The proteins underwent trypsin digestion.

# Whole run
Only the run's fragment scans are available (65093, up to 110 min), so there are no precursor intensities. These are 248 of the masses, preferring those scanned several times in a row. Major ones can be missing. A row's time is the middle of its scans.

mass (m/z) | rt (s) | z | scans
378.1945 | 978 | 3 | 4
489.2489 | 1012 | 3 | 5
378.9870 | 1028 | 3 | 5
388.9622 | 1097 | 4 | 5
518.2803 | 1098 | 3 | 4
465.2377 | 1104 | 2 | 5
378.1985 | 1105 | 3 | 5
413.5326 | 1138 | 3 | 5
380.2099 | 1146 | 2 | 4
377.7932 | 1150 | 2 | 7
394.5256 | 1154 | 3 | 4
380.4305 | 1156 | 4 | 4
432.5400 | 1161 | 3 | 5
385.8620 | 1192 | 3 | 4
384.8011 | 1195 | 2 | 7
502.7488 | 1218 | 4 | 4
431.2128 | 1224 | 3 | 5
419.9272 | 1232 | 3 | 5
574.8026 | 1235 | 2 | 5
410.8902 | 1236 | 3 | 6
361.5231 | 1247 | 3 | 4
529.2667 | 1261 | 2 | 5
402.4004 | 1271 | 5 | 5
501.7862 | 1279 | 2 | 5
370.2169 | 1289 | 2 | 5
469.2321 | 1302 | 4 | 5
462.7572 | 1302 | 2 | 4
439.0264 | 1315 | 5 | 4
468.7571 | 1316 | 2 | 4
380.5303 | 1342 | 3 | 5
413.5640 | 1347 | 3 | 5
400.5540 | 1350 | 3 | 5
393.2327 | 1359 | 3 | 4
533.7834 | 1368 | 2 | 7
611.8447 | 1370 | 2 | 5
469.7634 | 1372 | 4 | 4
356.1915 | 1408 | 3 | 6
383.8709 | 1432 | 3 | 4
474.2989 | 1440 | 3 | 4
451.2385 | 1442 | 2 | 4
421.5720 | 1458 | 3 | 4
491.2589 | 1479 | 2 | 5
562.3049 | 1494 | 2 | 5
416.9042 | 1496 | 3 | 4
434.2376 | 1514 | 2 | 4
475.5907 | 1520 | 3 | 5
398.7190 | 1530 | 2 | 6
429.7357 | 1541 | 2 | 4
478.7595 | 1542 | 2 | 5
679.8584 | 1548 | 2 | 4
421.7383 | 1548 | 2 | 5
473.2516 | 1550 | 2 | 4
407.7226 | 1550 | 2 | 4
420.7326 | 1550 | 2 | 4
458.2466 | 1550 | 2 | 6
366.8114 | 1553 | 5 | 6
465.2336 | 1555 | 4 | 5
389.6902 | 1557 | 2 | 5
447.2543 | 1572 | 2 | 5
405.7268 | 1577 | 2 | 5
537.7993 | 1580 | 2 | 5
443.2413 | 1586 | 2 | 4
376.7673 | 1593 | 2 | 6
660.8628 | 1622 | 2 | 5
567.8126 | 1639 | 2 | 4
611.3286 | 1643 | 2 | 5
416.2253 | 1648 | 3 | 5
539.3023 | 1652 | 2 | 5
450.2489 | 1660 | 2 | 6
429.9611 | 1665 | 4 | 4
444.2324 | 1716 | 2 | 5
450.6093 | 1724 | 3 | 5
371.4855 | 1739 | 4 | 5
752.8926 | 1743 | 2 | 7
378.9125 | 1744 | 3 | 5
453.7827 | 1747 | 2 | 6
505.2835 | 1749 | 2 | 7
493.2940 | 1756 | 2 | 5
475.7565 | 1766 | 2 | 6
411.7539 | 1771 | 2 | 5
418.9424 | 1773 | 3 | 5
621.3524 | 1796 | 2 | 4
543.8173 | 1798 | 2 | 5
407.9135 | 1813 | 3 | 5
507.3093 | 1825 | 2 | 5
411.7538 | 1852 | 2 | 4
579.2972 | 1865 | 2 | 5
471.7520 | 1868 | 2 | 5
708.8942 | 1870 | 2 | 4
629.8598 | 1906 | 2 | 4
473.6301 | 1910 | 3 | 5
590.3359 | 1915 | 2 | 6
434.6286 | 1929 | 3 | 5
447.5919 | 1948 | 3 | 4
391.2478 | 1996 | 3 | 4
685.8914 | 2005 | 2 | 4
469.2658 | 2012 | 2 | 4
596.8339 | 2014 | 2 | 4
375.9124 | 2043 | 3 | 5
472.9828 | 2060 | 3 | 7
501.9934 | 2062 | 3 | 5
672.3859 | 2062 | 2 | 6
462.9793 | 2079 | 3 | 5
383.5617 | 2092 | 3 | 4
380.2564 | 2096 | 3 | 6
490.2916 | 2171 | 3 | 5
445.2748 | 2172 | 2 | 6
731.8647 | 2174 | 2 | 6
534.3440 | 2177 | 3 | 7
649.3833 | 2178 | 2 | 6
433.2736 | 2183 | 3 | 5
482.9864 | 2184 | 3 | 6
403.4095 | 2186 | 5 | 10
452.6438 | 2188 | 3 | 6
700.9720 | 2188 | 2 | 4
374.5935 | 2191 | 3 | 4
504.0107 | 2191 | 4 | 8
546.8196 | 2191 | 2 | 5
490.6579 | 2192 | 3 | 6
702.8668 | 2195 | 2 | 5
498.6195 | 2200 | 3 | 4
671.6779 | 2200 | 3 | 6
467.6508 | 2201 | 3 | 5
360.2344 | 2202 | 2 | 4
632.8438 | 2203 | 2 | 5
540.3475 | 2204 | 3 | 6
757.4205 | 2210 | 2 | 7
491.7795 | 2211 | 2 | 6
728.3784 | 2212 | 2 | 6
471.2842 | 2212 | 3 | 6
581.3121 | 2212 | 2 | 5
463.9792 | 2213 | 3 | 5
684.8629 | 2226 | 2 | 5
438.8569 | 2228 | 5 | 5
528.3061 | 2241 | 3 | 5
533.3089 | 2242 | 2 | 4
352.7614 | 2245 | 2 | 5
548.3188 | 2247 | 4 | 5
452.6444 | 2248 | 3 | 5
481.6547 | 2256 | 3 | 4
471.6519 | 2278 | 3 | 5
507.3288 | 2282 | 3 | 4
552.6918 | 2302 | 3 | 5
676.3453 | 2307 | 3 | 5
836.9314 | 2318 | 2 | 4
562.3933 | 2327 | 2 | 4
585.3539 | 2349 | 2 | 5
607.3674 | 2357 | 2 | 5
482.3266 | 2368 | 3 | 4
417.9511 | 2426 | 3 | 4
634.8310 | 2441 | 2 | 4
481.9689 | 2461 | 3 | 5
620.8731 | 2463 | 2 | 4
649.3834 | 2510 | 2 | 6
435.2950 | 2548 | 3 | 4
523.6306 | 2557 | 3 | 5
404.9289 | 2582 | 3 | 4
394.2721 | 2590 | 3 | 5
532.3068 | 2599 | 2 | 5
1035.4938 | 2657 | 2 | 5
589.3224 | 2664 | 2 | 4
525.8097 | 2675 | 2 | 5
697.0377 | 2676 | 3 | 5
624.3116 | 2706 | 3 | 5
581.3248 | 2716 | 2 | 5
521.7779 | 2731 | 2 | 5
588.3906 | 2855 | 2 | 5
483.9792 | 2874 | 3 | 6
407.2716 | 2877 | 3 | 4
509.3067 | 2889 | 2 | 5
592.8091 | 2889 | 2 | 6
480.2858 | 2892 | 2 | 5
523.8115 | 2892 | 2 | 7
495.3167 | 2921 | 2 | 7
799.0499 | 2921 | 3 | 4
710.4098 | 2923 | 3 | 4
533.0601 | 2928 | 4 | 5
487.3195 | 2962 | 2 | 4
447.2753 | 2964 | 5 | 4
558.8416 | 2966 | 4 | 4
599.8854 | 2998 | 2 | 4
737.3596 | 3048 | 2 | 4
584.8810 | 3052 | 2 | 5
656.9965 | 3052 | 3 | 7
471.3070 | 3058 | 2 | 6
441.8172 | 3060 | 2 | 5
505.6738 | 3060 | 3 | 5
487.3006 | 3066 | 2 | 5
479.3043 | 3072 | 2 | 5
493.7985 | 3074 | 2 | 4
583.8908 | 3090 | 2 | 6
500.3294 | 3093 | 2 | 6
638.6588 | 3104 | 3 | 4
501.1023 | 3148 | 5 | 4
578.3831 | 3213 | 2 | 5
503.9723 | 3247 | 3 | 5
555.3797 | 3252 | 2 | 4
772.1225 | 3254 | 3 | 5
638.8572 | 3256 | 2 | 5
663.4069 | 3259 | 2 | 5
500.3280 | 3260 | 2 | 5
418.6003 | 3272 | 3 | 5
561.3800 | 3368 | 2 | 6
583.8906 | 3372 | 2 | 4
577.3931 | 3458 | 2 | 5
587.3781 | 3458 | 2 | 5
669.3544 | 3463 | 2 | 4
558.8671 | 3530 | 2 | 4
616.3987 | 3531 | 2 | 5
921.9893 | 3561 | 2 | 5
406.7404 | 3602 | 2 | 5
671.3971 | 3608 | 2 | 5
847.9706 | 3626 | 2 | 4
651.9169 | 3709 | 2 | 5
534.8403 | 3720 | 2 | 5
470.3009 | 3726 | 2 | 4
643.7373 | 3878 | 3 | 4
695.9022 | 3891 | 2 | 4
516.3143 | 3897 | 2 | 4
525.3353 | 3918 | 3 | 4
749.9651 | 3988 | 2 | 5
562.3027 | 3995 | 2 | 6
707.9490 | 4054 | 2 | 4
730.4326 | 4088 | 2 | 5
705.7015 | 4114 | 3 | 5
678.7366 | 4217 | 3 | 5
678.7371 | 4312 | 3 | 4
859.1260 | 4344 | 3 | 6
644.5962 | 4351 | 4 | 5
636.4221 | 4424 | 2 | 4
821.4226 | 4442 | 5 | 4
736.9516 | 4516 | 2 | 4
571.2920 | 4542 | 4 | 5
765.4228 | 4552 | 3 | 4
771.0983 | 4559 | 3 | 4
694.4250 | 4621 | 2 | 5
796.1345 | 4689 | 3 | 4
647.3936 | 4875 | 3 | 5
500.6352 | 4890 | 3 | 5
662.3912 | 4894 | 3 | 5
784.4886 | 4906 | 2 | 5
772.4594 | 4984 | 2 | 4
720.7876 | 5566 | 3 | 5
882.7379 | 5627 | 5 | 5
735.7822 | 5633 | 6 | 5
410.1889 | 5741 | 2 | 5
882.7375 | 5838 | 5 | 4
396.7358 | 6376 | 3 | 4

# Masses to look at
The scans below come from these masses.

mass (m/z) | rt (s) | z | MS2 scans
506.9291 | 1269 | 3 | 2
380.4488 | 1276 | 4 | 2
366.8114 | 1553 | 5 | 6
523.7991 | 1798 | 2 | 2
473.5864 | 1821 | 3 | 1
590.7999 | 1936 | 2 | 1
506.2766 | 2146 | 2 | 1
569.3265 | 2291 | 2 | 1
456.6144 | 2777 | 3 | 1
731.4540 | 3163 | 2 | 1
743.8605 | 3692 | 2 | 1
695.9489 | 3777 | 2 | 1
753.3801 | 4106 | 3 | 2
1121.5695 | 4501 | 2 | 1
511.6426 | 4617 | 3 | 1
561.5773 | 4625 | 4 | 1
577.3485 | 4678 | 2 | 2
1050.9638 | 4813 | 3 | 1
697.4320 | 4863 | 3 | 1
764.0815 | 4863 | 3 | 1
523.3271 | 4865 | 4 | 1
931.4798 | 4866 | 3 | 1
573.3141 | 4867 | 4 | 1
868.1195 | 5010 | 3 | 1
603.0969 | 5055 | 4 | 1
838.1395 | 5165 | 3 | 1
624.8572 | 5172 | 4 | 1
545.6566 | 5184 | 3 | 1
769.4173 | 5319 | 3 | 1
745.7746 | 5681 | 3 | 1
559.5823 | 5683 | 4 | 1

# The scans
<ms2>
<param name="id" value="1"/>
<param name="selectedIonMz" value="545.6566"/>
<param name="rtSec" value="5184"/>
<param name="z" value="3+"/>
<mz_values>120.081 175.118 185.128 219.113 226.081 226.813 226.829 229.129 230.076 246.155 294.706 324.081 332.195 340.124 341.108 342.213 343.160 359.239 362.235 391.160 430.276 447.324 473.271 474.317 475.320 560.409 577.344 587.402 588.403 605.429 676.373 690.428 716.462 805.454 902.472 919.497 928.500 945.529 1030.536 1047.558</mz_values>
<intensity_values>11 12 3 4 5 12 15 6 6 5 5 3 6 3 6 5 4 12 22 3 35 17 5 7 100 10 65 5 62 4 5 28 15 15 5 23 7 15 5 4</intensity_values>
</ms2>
Proposed peptide: (+304.21)-GLLQNDLFAIAR
Chance of being right: 99%
What each peak is: 120.08: imm(F); 175.12: y1; 185.13: int. AI; 219.11: int. FA; 229.13: y2-17; 230.08: int. ND; 246.16: y2; 332.20: int. LFA; 342.21: y3-17; 343.16: int. NDL; 359.24: y3; 362.24: b1; 430.28: y4; 447.32: a2; 475.32: b2; 560.41: a3; 577.34: y5; 588.40: b3; 690.43: y6; 716.46: b4; 805.45: y7; 902.47: y8-17; 919.50: y8; 928.50: b6-17; 945.53: b6; 1030.54: y9-17; 1047.56: y9

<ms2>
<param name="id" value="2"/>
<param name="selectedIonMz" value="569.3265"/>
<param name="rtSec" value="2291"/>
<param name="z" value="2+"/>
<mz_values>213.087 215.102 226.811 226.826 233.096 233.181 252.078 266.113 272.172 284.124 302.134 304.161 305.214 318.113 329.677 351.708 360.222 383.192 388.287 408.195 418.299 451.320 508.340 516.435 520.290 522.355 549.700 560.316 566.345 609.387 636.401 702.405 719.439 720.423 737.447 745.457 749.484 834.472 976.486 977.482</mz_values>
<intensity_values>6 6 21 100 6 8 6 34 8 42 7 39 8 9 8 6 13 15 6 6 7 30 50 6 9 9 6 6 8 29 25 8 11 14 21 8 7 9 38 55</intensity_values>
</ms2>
Proposed peptide: (+42.01)-ATSVQTGK(+304.21)
Chance of being right: 99%
What each peak is: 215.10: b2; 284.12: b3-18; 302.13: b3; 305.21: cleaved tag; 360.22: y4-18^2+; 383.19: b4-18; 451.32: y1; 508.34: y2; 560.32: prec-18^2+; 609.39: y3; 719.44: y4-18; 720.42: y4-17; 737.45: y4

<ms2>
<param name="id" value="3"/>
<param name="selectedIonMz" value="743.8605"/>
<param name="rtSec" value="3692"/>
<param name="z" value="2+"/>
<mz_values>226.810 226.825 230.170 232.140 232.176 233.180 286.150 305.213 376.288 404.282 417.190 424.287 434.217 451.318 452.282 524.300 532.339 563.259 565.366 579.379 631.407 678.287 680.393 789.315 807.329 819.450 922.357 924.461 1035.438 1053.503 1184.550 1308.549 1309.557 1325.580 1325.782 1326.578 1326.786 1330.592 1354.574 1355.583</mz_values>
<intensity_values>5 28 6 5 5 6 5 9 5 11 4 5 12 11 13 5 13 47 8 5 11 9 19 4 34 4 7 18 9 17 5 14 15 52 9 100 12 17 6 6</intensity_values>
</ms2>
Proposed peptide: (+304.21)-FLDEDEMQR
Chance of being right: 99%
What each peak is: 286.15: y2-17; 305.21: cleaved tag; 417.19: y3-17; 424.29: a1; 434.22: y3; 452.28: b1; 563.26: y4; 565.37: b2; 678.29: y5; 680.39: b3; 789.32: y6-18; 807.33: y6; 922.36: y7; 924.46: b5; 1035.44: y8; 1053.50: b6; 1184.55: b7

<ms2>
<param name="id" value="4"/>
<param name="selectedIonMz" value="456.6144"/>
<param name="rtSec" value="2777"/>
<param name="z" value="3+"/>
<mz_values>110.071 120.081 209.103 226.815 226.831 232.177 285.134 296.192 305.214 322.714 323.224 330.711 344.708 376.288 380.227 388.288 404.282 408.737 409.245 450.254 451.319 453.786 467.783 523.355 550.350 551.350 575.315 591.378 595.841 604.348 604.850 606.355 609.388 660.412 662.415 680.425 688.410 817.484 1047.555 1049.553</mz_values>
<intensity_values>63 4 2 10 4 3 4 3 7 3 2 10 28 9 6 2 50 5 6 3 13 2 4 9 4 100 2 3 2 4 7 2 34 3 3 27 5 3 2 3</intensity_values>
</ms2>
Proposed peptide: (+304.21)-VFHAGTK(+304.21)
Chance of being right: 99%
What each peak is: 110.07: imm(H); 120.08: imm(F); 209.10: int. HA; 285.13: int. FH; 296.19: y3-18^2+; 305.21: cleaved tag; 344.71: b3^2+; 376.29: a1; 380.23: b4^2+; 404.28: b1; 408.74: b5^2+; 409.25: y5^2+; 450.25: b6-18^2+; 451.32: y1; 523.36: a2; 551.35: b2; 591.38: y3-18; 609.39: y3; 660.41: a3; 662.42: y4-18; 680.43: y4; 688.41: b3; 817.48: y5

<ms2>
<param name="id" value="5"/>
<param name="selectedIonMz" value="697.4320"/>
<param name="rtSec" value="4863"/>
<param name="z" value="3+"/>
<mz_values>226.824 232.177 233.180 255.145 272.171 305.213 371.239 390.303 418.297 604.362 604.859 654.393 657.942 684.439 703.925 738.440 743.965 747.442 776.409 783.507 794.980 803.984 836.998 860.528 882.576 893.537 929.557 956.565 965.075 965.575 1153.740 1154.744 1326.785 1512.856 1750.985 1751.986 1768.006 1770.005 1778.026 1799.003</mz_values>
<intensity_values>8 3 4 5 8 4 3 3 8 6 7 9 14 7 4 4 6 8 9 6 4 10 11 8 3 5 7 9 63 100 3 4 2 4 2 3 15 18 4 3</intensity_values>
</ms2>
Proposed peptide: (+304.21)-LGEGDK(+304.21)VVSLIVPR
Chance of being right: 99%
What each peak is: 255.15: y2-17; 272.17: y2; 305.21: cleaved tag; 371.24: y3; 390.30: a1; 418.30: b1; 604.36: b3; 604.86: b6^2+; 654.39: b7^2+; 657.94: y9^2+; 684.44: y6; 703.93: b8^2+; 738.44: b9-18^2+; 743.97: y11^2+; 747.44: b9^2+; 776.41: b5; 783.51: y7; 794.98: b10-18^2+; 803.98: b10^2+; 837.00: y13^2+; 860.53: b11^2+; 882.58: y8

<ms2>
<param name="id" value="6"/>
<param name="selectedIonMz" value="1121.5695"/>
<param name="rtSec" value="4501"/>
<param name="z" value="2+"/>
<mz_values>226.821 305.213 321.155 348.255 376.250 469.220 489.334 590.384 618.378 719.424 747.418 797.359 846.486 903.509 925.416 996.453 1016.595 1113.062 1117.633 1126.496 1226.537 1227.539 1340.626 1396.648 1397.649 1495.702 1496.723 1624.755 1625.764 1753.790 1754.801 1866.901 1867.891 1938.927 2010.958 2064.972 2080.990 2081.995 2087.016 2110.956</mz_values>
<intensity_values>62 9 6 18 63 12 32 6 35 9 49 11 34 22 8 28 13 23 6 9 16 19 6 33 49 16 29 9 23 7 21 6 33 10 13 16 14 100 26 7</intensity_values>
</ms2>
Proposed peptide: (+304.21)-ALEEVGLTEAQAQEMYR
Chance of being right: 99%
What each peak is: 305.21: cleaved tag; 321.16: y2-17; 348.26: a1; 376.25: b1; 469.22: y3; 489.33: b2; 590.38: a3; 618.38: b3; 719.42: a4; 747.42: b4; 797.36: y6; 846.49: b5; 903.51: b6; 925.42: y7; 996.45: y8; 1016.60: b7; 1113.06: prec-17^2+; 1117.63: b8; 1226.54: y10; 1227.54: y10 isotope; 1396.65: y12; 1397.65: y12 isotope; 1495.70: y13; 1624.76: y14; 1753.79: y15; 1866.90: y16

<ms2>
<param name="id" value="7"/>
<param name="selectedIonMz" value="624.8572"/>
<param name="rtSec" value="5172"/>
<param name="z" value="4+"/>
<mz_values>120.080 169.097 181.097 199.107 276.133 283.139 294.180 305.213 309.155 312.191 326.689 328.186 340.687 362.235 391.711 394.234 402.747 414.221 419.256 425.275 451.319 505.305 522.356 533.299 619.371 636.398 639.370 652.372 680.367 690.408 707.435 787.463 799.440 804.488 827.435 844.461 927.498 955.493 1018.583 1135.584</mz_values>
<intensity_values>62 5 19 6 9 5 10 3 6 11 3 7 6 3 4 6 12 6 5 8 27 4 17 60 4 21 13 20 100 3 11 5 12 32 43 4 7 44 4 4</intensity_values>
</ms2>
Proposed peptide: (+304.21)-GGNFFQPTILVDVPANAK(+304.21)
Chance of being right: 99%
What each peak is: 120.08: imm(F); 169.10: int. PA; 181.10: int. PT-18; 199.11: int. PT; 276.13: int. FQ; 283.14: int. PAN; 294.18: int. PTI-18; 305.21: cleaved tag; 312.19: int. PTI; 328.19: int. LVD; 362.24: b1; 394.23: y5-17^2+; 402.75: y5^2+; 419.26: b2; 425.28: int. PTIL; 451.32: y1; 505.31: a3; 522.36: y2; 533.30: b3; 619.37: y3-17; 636.40: y3; 639.37: int. PTILVD; 652.37: a4; 680.37: b4; 690.41: y4-17; 707.44: y4; 787.46: y5-17; 799.44: a5; 804.49: y5; 827.44: b5; 927.50: a6; 955.49: b6; 1018.58: y7; 1135.58: b8-18

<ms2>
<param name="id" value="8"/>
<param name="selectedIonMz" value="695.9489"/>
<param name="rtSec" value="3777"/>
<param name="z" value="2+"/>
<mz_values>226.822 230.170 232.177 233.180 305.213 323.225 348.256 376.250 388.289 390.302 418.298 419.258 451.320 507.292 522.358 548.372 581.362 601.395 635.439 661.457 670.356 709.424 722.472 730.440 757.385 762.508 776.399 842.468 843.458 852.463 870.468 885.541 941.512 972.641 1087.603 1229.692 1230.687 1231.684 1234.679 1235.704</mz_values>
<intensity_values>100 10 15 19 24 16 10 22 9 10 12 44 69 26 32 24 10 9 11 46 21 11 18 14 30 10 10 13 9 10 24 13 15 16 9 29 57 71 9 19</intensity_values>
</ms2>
Proposed peptide: (+304.21)-NPLTPIK(+304.21)
Chance of being right: 95%
What each peak is: 305.21: cleaved tag; 419.26: b1; 451.32: y1; 601.40: a3; 661.46: y3; 730.44: b4; 762.51: y4; 972.64: y6
Likely interfering peptide: (+304.21)-AMYSIAK(+304.21), 2+, precursor 696.41. Ions: 507.29: b2; 522.36: y2; 635.44: y3; 670.36: b3; 722.47: y4; 757.39: b4; 870.47: b5; 885.54: y5; 941.51: b6

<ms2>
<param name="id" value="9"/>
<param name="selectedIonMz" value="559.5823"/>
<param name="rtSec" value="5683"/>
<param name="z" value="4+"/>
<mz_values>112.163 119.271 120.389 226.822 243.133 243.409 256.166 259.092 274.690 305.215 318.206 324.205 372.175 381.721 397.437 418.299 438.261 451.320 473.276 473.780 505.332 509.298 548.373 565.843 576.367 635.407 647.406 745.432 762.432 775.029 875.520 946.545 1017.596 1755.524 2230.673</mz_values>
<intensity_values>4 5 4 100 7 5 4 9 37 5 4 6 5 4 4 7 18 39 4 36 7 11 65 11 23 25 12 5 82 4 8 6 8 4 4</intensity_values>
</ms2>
Proposed peptide: (+304.21)-LSAADLAALLEEVSPK(+304.21)
Chance of being right: 99%
What each peak is: 243.13: int. LE; 256.17: int. LAA; 259.09: int. EE; 274.69: y2^2+; 305.22: cleaved tag; 318.21: y3^2+; 372.18: int. LEE; 418.30: b1; 451.32: y1; 505.33: b2; 548.37: y2; 576.37: b3; 635.41: y3; 647.41: b4; 762.43: b5; 875.52: b6; 946.55: b7; 1017.60: b8

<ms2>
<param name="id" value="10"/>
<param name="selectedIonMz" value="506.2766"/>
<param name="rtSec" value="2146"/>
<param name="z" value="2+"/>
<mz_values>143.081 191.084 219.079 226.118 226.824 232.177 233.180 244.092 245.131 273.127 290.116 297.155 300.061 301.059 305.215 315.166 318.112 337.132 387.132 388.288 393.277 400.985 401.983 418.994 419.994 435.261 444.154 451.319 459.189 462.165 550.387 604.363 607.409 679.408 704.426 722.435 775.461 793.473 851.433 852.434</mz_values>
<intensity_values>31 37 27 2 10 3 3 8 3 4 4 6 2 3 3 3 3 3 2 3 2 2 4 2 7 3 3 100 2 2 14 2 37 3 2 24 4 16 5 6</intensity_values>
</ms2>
Proposed peptide: SMADGVK(+304.21)
Chance of being right: 99%
What each peak is: 191.08: a2; 219.08: b2; 244.09: int. ADG; 290.12: b3; 305.22: cleaved tag; 318.11: int. MAD; 387.13: b4-18; 444.15: b5-18; 451.32: y1; 462.17: b5; 550.39: y2; 607.41: y3; 704.43: y4-18; 722.44: y4; 775.46: y5-18; 793.47: y5

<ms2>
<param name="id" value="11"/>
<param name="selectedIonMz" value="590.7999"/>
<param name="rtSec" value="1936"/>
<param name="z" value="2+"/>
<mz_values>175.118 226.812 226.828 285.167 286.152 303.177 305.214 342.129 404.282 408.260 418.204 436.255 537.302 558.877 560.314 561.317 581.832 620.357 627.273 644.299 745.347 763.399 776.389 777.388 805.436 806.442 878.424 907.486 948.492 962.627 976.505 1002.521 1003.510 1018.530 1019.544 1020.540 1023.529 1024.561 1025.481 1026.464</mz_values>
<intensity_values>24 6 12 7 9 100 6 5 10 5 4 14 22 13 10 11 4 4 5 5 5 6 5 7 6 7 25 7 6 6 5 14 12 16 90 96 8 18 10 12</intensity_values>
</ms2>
Proposed peptide: (+304.21)-MTPEDQR
Chance of being right: 99%
What each peak is: 175.12: y1; 285.17: y2-18; 286.15: y2-17; 303.18: y2; 305.21: cleaved tag; 342.13: int. PED; 408.26: a1; 418.20: y3; 436.26: b1; 537.30: b2; 627.27: y5-17; 644.30: y5; 745.35: y6; 763.40: b4; 878.42: b5
Likely interfering peptide: (+304.21)-VSEGQTVR, 2+, precursor 590.34. Ions: 560.31: y5; 620.36: b3; 776.39: y7; 805.44: b5

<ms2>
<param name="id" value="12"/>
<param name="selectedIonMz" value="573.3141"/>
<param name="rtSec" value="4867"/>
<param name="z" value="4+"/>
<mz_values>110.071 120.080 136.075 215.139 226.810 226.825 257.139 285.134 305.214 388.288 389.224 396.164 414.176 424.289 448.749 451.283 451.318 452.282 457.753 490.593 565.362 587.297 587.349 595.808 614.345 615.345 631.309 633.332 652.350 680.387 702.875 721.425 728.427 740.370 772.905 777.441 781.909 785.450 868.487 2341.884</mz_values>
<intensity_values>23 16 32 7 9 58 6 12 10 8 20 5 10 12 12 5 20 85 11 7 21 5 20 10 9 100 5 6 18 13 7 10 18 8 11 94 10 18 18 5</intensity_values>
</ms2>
Proposed peptide: (+304.21)-FYLGTTLEFHPDNK(+304.21)
Chance of being right: 99%
What each peak is: 110.07: imm(H); 120.08: imm(F); 136.08: imm(Y); 215.14: int. TL; 257.14: int. FH-28; 285.13: int. FH; 305.21: cleaved tag; 389.22: y4^2+; 396.16: int. EFH-18; 414.18: int. EFH; 424.29: a1; 448.75: y5-18^2+; 451.32: y1; 452.28: b1; 457.75: y5^2+; 565.36: y2; 587.30: y7-17^2+; 587.35: a2; 595.81: y7^2+; 615.35: b2; 652.35: y8^2+; 680.39: y3; 702.88: y9^2+; 728.43: b3; 772.91: y11-18^2+; 777.44: y4; 781.91: y11^2+; 785.45: b4; 868.49: b5-18

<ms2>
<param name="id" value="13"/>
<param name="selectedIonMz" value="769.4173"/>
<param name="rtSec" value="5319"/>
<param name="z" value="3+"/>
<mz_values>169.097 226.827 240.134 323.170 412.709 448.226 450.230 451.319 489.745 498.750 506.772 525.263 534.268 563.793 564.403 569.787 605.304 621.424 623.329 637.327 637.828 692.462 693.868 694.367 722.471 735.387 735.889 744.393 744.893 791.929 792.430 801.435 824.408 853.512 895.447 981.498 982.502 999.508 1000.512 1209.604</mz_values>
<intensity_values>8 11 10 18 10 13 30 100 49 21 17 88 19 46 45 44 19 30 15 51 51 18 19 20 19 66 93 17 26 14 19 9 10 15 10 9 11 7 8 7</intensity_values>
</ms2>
Proposed peptide: (+304.21)-FEDQATAAAMLMTGIK(+304.21)
Chance of being right: 99%
What each peak is: 451.32: y1; 564.40: y2; 621.42: y3; 722.47: y4; 824.41: b4; 853.51: y5; 895.45: b5; 1209.60: b9

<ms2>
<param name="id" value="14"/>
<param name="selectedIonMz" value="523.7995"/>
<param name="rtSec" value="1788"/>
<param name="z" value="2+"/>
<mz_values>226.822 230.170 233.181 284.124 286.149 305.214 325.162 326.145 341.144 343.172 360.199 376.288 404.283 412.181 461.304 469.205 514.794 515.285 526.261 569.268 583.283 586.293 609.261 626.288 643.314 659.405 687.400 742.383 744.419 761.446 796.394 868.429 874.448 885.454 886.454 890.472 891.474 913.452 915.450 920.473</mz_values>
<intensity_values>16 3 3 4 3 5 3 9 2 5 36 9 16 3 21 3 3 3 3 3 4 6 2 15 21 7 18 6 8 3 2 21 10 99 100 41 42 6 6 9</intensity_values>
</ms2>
Proposed peptide: (+304.21)-VGPEGQR
Chance of being right: 98%
What each peak is: 284.12: int. GPE; 286.15: y2-17; 305.21: cleaved tag; 341.14: int. GPEG; 343.17: y3-17; 360.20: y3; 376.29: a1; 404.28: b1; 412.18: int. PEGQ; 461.30: b2; 514.79: prec-18^2+; 515.29: prec-17^2+; 569.27: y5-17; 586.29: y5; 626.29: y6-17; 643.31: y6; 659.41: a4; 687.40: b4; 744.42: b5

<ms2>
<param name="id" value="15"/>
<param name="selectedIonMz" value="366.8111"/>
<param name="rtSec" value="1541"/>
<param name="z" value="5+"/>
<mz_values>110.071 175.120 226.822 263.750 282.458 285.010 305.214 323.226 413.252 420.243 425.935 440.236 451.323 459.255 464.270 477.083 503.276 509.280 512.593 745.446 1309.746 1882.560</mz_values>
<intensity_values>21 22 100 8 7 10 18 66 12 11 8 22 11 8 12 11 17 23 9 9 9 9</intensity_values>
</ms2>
Proposed peptide: not identified

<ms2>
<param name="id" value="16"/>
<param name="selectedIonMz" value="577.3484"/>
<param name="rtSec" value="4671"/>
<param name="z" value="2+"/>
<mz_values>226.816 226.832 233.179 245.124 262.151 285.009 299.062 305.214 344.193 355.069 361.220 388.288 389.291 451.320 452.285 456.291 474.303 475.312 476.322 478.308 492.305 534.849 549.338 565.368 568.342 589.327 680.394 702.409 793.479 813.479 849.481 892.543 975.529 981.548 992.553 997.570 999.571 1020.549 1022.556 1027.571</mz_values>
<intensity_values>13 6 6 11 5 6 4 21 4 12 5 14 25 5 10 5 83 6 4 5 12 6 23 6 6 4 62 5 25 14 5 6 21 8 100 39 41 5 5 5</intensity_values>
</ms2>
Proposed peptide: (+304.21)-FLDIVSR
Chance of being right: 99%
What each peak is: 245.12: y2-17; 262.15: y2; 305.21: cleaved tag; 344.19: y3-17; 361.22: y3; 452.29: b1; 456.29: y4-18; 474.30: y4; 565.37: b2; 568.34: prec-18^2+; 589.33: y5; 680.39: b3; 702.41: y6; 793.48: b4; 892.54: b5

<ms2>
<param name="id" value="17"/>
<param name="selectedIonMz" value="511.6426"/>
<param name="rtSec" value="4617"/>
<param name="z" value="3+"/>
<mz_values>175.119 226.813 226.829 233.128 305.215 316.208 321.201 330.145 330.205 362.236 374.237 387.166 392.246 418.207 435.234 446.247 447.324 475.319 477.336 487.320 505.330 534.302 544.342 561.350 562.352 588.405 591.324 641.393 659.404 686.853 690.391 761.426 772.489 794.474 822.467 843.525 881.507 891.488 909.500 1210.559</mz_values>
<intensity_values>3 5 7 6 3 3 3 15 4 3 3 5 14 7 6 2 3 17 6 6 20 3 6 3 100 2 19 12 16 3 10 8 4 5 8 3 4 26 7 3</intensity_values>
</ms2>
Proposed peptide: (+304.21)-GLPSLAVGVPYR
Chance of being right: 95%
What each peak is: 175.12: y1; 305.22: cleaved tag; 362.24: b1; 418.21: y3-17; 435.23: y3; 447.32: a2; 475.32: b2; 534.30: y4; 591.32: y5; 641.39: b4-18; 659.40: b4; 690.39: y6; 761.43: y7; 772.49: b5; 843.53: b6

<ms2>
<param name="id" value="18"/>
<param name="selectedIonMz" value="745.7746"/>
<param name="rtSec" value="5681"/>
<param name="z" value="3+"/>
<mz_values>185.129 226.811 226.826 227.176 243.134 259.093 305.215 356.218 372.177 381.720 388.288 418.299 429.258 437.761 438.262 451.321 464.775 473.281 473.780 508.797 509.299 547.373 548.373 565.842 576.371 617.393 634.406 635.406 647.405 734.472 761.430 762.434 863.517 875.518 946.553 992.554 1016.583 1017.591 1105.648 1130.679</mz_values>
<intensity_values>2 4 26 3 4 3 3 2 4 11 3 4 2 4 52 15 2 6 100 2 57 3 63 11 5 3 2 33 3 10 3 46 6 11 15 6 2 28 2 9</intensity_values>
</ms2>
The same neutral mass as scan 9, at another charge and at about the same time. Shared peaks include scan 9's b4, b5, b6, b7, b8, y1, y2 and y3.
Proposed peptide: (+304.21)-LSAADLAALLEEVSPK(+304.21)
Chance of being right: 99%
What each peak is: 185.13: int. LA; 227.18: int. LL; 243.13: int. LE; 259.09: int. EE; 305.22: cleaved tag; 356.22: int. LLE; 372.18: int. LEE; 418.30: b1; 451.32: y1; 548.37: y2; 576.37: b3; 617.39: y3-18; 635.41: y3; 647.41: b4; 734.47: y4; 762.43: b5; 863.52: y5; 875.52: b6; 946.55: b7; 992.55: y6; 1017.59: b8; 1105.65: y7; 1130.68: b9

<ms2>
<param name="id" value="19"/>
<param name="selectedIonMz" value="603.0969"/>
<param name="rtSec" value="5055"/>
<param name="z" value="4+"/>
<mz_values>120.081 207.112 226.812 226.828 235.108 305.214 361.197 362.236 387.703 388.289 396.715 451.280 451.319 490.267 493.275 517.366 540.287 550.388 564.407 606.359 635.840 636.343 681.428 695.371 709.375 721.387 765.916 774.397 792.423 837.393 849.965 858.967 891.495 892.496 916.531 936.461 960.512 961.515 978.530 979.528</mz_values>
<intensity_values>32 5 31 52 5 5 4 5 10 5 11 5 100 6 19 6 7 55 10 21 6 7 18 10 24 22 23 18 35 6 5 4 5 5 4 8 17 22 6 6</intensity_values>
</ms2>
Proposed peptide: (+304.21)-FVSDTRPYFLVSEIK(+304.21)
Chance of being right: 90%
What each peak is: 120.08: imm(F); 305.21: cleaved tag; 451.32: y1; 564.41: y2; 635.84: b8^2+; 636.34: b8^2+ isotope; 709.38: b9^2+; 765.92: b10^2+; 849.97: b12-18^2+; 858.97: b12^2+

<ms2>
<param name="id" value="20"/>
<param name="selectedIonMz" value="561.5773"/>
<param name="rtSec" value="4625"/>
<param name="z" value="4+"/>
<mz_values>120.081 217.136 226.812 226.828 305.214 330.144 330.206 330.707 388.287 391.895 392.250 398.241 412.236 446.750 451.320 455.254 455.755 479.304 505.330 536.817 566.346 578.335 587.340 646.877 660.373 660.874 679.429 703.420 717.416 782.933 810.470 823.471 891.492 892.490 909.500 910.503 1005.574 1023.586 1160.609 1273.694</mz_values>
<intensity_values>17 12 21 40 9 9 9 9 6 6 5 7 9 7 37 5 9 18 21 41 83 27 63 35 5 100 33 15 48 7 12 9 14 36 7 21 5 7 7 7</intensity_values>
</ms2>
Proposed peptide: (+304.21)-YGK(+304.21)DTFLMIDK(+304.21)
Chance of being right: 99%
What each peak is: 120.08: imm(F); 305.21: cleaved tag; 451.32: y1; 479.30: b3^2+; 536.82: b4^2+; 566.35: y2; 578.34: b5-18^2+; 587.34: b5^2+; 660.87: b6^2+; 679.43: y3; 717.42: b7^2+; 782.93: b8^2+; 810.47: y4

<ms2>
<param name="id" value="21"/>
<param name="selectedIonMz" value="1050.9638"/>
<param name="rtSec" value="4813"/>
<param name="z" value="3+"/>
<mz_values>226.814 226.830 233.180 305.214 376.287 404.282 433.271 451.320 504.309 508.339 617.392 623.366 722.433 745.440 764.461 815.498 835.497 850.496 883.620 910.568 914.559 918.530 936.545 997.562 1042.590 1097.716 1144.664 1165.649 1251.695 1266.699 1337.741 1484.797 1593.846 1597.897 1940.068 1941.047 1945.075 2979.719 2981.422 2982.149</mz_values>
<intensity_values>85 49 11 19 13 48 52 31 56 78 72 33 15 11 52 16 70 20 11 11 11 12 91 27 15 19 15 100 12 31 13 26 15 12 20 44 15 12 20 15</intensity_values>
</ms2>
Proposed peptide: (+304.21)-VPVSGAVMVSTPQNVALVDVK(+304.21)K(+304.21)
Chance of being right: 90%
What each peak is: 305.21: cleaved tag; 376.29: a1; 404.28: b1; 451.32: y1; 815.50: b6; 883.62: y2; 914.56: b7; 1097.72: y4; 1144.66: b9
Likely interfering peptide: (+304.21)-QAIFATPAFQVDGK(+304.21), 2+, precursor 1051.10. Ions: 504.31: b2; 508.34: y2; 617.39: b3; 623.37: y3; 722.43: y4; 764.46: b4; 835.50: b5; 850.50: y5; 936.55: b6; 997.56: y6; 1165.65: y8; 1251.70: b9; 1266.70: y9; 1337.74: y10; 1484.80: y11; 1597.90: y12

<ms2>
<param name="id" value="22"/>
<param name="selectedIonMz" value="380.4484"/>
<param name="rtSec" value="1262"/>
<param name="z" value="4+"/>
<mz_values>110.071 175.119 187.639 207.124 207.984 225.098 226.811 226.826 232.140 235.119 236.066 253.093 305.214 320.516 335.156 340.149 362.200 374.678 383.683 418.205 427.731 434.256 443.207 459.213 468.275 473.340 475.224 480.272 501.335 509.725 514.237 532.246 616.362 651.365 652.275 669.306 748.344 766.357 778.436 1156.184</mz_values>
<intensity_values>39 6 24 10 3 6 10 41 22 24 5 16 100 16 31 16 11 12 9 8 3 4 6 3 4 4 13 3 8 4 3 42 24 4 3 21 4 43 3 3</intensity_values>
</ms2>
Proposed peptide: (+304.21)-PVDHPHGGGEGR
Chance of being right: 99%
What each peak is: 110.07: imm(H); 175.12: y1; 207.12: int. HP-28; 225.10: int. DH-28; 232.14: y2; 235.12: int. HP; 253.09: int. DH; 305.21: cleaved tag; 335.16: y7^2+; 340.15: y10^3+; 374.68: y8-18^2+; 383.68: y8^2+; 418.21: y4; 443.21: y9-18^2+; 473.34: a2; 475.22: y5; 501.34: b2; 509.73: y10^2+; 514.24: y6-18; 532.25: y6; 616.36: b3; 652.28: y7-17; 669.31: y7; 748.34: y8-18; 766.36: y8

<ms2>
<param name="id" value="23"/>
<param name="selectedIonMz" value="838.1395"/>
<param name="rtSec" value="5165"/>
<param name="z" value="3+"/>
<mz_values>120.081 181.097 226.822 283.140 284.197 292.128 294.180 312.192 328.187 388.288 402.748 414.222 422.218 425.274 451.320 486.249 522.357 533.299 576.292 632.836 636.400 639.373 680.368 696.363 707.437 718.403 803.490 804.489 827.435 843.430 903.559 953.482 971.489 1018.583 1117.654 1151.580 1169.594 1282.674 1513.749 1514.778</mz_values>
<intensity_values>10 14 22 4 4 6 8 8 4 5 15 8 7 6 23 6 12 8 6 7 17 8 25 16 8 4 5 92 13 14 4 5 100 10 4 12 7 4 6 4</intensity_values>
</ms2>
Proposed peptide: not identified

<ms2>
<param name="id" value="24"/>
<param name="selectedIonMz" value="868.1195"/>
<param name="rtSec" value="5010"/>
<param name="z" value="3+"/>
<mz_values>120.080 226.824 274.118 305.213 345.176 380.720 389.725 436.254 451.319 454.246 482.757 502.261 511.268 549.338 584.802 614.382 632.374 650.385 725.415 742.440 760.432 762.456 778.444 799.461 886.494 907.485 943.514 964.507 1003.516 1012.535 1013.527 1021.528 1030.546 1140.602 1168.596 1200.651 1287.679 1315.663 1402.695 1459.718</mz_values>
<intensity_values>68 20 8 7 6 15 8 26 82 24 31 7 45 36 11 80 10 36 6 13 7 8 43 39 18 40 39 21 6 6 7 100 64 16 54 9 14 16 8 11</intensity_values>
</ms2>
Proposed peptide: (+304.21)-MLTQEGGFFSGISGSGQYK(+304.21)
Chance of being right: 65%
Competing matches: (+304.21)-MLTQEGGFFSGLSGSGQYK(+304.21) (prob. 35%)
What each peak is (best match): 120.08: imm(F); 305.21: cleaved tag; 345.18: int. SGIS; 436.25: b1; 451.32: y1; 549.34: b2; 614.38: y2; 632.37: b3-18; 650.39: b3; 725.42: y3-17; 742.44: y3; 760.43: b4-18; 778.44: b4; 799.46: y4; 886.49: y5; 907.49: b5; 943.51: y6; 964.51: b6; 1003.52: b7-18; 1012.54: y7-18; 1013.53: y7-17; 1021.53: b7; 1030.55: y7; 1140.60: a8; 1168.60: b8; 1200.65: y9; 1287.68: y10; 1315.66: b9; 1402.70: b10; 1459.72: b11

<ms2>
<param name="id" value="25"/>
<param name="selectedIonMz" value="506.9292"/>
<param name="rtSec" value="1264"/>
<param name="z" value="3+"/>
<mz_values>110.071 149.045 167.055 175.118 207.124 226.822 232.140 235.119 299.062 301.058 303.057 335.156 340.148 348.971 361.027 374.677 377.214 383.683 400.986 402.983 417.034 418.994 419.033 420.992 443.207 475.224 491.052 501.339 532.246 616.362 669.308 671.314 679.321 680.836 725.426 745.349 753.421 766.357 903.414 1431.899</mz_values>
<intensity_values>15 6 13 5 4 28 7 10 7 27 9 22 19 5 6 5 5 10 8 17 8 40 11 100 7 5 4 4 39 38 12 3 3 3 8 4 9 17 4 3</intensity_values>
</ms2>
Same neutral mass as scan 22, at another charge and at about the same time. The peaks in common include that scan's y1, y2, y5, y6, y7, y7^2+, y8 and y8^2+.
Proposed peptide: (+304.21)-PVDHPHGGGEGR
Chance of being right: 99%
What each peak is: 110.07: imm(H); 175.12: y1; 232.14: y2; 335.16: y7^2+; 374.68: y8-18^2+; 377.21: b4^2+; 383.68: y8^2+; 443.21: y9-18^2+; 475.22: y5; 501.34: b2; 532.25: y6; 616.36: b3; 669.31: y7; 725.43: a4; 753.42: b4; 766.36: y8; 903.41: y9

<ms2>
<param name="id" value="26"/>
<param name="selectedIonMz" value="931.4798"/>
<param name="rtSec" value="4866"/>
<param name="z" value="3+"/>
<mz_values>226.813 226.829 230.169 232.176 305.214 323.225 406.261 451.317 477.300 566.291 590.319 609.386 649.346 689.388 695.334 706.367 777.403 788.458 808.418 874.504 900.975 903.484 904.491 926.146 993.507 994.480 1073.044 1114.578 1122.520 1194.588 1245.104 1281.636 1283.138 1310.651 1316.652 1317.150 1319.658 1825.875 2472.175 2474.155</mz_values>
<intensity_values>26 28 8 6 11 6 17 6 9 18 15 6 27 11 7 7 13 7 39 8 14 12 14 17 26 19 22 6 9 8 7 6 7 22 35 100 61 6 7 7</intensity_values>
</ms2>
Proposed peptide: (+304.21)-TAGDGASEEMLK(+304.21)ADIEYLDR
Chance of being right: 99%
What each peak is: 305.21: cleaved tag; 406.26: b1; 477.30: b2; 566.29: y4; 649.35: b4; 695.33: y5; 706.37: b5; 777.40: b6; 808.42: y6; 994.48: y8; 1122.52: b9

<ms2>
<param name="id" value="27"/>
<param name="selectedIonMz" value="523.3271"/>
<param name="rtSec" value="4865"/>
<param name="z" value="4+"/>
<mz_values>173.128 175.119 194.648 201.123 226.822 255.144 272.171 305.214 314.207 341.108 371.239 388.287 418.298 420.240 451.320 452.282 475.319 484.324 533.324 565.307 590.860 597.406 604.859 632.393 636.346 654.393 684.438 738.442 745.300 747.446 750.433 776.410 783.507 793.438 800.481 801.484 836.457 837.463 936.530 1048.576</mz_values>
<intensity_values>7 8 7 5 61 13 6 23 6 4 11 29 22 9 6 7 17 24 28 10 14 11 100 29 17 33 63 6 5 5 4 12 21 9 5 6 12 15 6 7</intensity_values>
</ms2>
The same neutral mass as scan 5, at another charge and at about the same time. The peaks in common include scan 5's b5, b6^2+, b7^2+, b9^2+, y2, y3, y6 and y7.
Proposed peptide: (+304.21)-LGEGDK(+304.21)VVSLIVPR
Chance of being right: 99%
What each peak is: 173.13: int. SL-28; 175.12: y1; 201.12: int. SL; 255.14: y2-17; 272.17: y2; 305.21: cleaved tag; 314.21: int. SLI; 371.24: y3; 418.30: b1; 475.32: b2; 484.32: y4; 597.41: y5; 604.86: b6^2+; 654.39: b7^2+; 684.44: y6; 738.44: b9-18^2+; 747.45: b9^2+; 776.41: b5; 783.51: y7

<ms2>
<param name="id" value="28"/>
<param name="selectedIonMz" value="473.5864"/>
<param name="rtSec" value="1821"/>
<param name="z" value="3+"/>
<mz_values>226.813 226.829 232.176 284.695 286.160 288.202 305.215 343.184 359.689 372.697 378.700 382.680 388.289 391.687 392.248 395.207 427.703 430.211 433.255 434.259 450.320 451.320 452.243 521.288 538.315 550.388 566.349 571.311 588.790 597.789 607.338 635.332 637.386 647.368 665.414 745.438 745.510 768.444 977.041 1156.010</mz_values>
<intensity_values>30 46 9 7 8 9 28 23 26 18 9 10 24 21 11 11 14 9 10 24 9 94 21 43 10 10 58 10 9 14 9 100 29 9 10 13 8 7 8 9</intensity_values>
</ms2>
Proposed peptide: (+304.21)-SENM(+15.99)ADK(+304.21)
Chance of being right: 99%
What each peak is: 305.22: cleaved tag; 392.25: b1; 451.32: y1; 521.29: b2; 566.35: y2; 607.34: a3; 635.33: b3; 637.39: y3

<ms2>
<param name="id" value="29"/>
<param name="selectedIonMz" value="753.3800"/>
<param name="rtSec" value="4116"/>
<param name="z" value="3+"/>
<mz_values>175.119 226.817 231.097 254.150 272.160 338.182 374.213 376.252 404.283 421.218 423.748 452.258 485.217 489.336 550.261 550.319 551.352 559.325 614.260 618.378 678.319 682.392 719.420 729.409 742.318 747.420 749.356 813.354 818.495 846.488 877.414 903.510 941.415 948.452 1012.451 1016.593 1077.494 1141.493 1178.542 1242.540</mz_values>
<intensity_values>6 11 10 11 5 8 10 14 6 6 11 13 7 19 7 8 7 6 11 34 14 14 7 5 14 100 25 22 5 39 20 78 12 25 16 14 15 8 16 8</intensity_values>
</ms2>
Relative to scan 6, this peptide measures about 15.99 Da heavier. Recurring here: scan 6's b1, b2, b3, b4, b5, b6 and b7. Moved by the same mass: scan 6's y3 to 485.22, y6 to 813.35, y7 to 941.42, y8 to 1012.45, y10 to 1242.54.
Proposed peptide: (+304.21)-ALEEVGLTEAQAQEM(+15.99)YR
Chance of being right: 99%
What each peak is: 175.12: y1; 231.10: int. TE; 254.15: int. GLT-18; 272.16: int. GLT; 338.18: y2; 376.25: b1; 421.22: y3-64; 485.22: y3; 489.34: b2; 550.26: y4-64; 614.26: y4; 618.38: b3; 678.32: y11^2+; 729.41: b4-18; 742.32: y5; 747.42: b4; 749.36: y6-64; 813.35: y6; 818.50: a5; 846.49: b5; 877.41: y7-64; 903.51: b6; 941.42: y7; 948.45: y8-64; 1012.45: y8; 1016.59: b7; 1077.49: y9-64; 1141.49: y9; 1178.54: y10-64; 1242.54: y10

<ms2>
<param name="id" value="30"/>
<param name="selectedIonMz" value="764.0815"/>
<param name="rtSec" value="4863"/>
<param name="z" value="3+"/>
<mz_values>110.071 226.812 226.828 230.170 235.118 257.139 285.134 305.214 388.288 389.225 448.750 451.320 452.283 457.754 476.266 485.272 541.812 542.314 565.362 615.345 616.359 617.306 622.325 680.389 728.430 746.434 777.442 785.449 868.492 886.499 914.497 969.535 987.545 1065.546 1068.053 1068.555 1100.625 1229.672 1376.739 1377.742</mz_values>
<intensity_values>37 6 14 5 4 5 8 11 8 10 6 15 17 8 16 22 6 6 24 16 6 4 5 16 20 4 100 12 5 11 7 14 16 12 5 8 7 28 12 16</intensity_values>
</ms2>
The same neutral mass as scan 12, in a different charge state and at about the same time. Shared peaks include scan 12's b3, b4, y1, y2, y3, y4, y4^2+ and y5^2+.
Proposed peptide: (+304.21)-FYLGTTLEFHPDNK(+304.21)
Chance of being right: 99%
What each peak is: 110.07: imm(H); 235.12: int. HP; 257.14: int. FH-28; 285.13: int. FH; 305.21: cleaved tag; 389.23: y4^2+; 448.75: y5-18^2+; 451.32: y1; 452.28: b1; 457.75: y5^2+; 565.36: y2; 615.35: b2; 680.39: y3; 728.43: b3; 777.44: y4; 785.45: b4; 868.49: b5-18; 886.50: b5; 914.50: y5; 969.54: b6-18; 987.55: b6; 1100.63: b7; 1229.67: b8; 1376.74: b9; 1377.74: b9 isotope

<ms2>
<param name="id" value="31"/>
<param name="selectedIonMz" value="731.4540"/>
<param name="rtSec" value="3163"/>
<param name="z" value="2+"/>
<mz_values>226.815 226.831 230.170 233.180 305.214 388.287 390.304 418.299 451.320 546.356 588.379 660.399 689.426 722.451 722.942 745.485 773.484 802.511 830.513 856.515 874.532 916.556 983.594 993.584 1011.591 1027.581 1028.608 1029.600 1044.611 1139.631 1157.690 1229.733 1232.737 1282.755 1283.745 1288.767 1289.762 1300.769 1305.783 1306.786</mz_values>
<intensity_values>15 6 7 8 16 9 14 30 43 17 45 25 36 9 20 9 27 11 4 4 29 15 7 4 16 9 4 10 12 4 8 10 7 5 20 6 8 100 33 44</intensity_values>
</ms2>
Proposed peptide: (+304.21)-LQNLTHK(+304.21)
Chance of being right: 99%
What each peak is: 305.21: cleaved tag; 390.30: a1; 418.30: b1; 451.32: y1; 546.36: b2; 588.38: y2; 660.40: b3; 689.43: y3; 722.45: prec-18^2+; 722.94: prec-17^2+; 745.49: a4; 773.48: b4; 802.51: y4; 856.52: b5-18; 874.53: b5; 916.56: y5; 983.59: a6; 993.58: b6-18; 1011.59: b6; 1027.58: y6-17; 1044.61: y6

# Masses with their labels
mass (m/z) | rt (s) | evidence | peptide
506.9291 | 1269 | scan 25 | (+304.21)-PVDHPHGGGEGR
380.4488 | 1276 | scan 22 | (+304.21)-PVDHPHGGGEGR
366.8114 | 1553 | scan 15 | unknown
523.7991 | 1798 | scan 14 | (+304.21)-VGPEGQR
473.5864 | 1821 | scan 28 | (+304.21)-SENM(+15.99)ADK(+304.21)
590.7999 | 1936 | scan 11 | (+304.21)-MTPEDQR
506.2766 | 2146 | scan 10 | SMADGVK(+304.21)
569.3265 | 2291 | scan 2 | (+42.01)-ATSVQTGK(+304.21)
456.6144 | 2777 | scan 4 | (+304.21)-VFHAGTK(+304.21)
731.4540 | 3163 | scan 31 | (+304.21)-LQNLTHK(+304.21)
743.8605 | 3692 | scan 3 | (+304.21)-FLDEDEMQR
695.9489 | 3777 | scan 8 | (+304.21)-NPLTPIK(+304.21)
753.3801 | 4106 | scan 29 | (+304.21)-ALEEVGLTEAQAQEM(+15.99)YR
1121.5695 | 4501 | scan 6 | (+304.21)-ALEEVGLTEAQAQEMYR
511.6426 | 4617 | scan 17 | (+304.21)-GLPSLAVGVPYR
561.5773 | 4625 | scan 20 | (+304.21)-YGK(+304.21)DTFLMIDK(+304.21)
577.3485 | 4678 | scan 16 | (+304.21)-FLDIVSR
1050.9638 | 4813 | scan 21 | (+304.21)-VPVSGAVMVSTPQNVALVDVK(+304.21)K(+304.21)
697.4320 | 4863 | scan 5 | (+304.21)-LGEGDK(+304.21)VVSLIVPR
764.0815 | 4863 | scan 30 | (+304.21)-FYLGTTLEFHPDNK(+304.21)
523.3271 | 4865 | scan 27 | (+304.21)-LGEGDK(+304.21)VVSLIVPR
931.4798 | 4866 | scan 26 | (+304.21)-TAGDGASEEMLK(+304.21)ADIEYLDR
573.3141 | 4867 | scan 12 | (+304.21)-FYLGTTLEFHPDNK(+304.21)
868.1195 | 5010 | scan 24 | (+304.21)-MLTQEGGFFSGISGSGQYK(+304.21) (I or L uncertain)
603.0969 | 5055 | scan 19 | (+304.21)-FVSDTRPYFLVSEIK(+304.21)
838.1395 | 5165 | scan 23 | unknown
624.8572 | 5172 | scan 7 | (+304.21)-GGNFFQPTILVDVPANAK(+304.21)
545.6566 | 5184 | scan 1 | (+304.21)-GLLQNDLFAIAR
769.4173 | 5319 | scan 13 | (+304.21)-FEDQATAAAMLMTGIK(+304.21)
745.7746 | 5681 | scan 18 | (+304.21)-LSAADLAALLEEVSPK(+304.21)
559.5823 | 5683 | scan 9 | (+304.21)-LSAADLAALLEEVSPK(+304.21)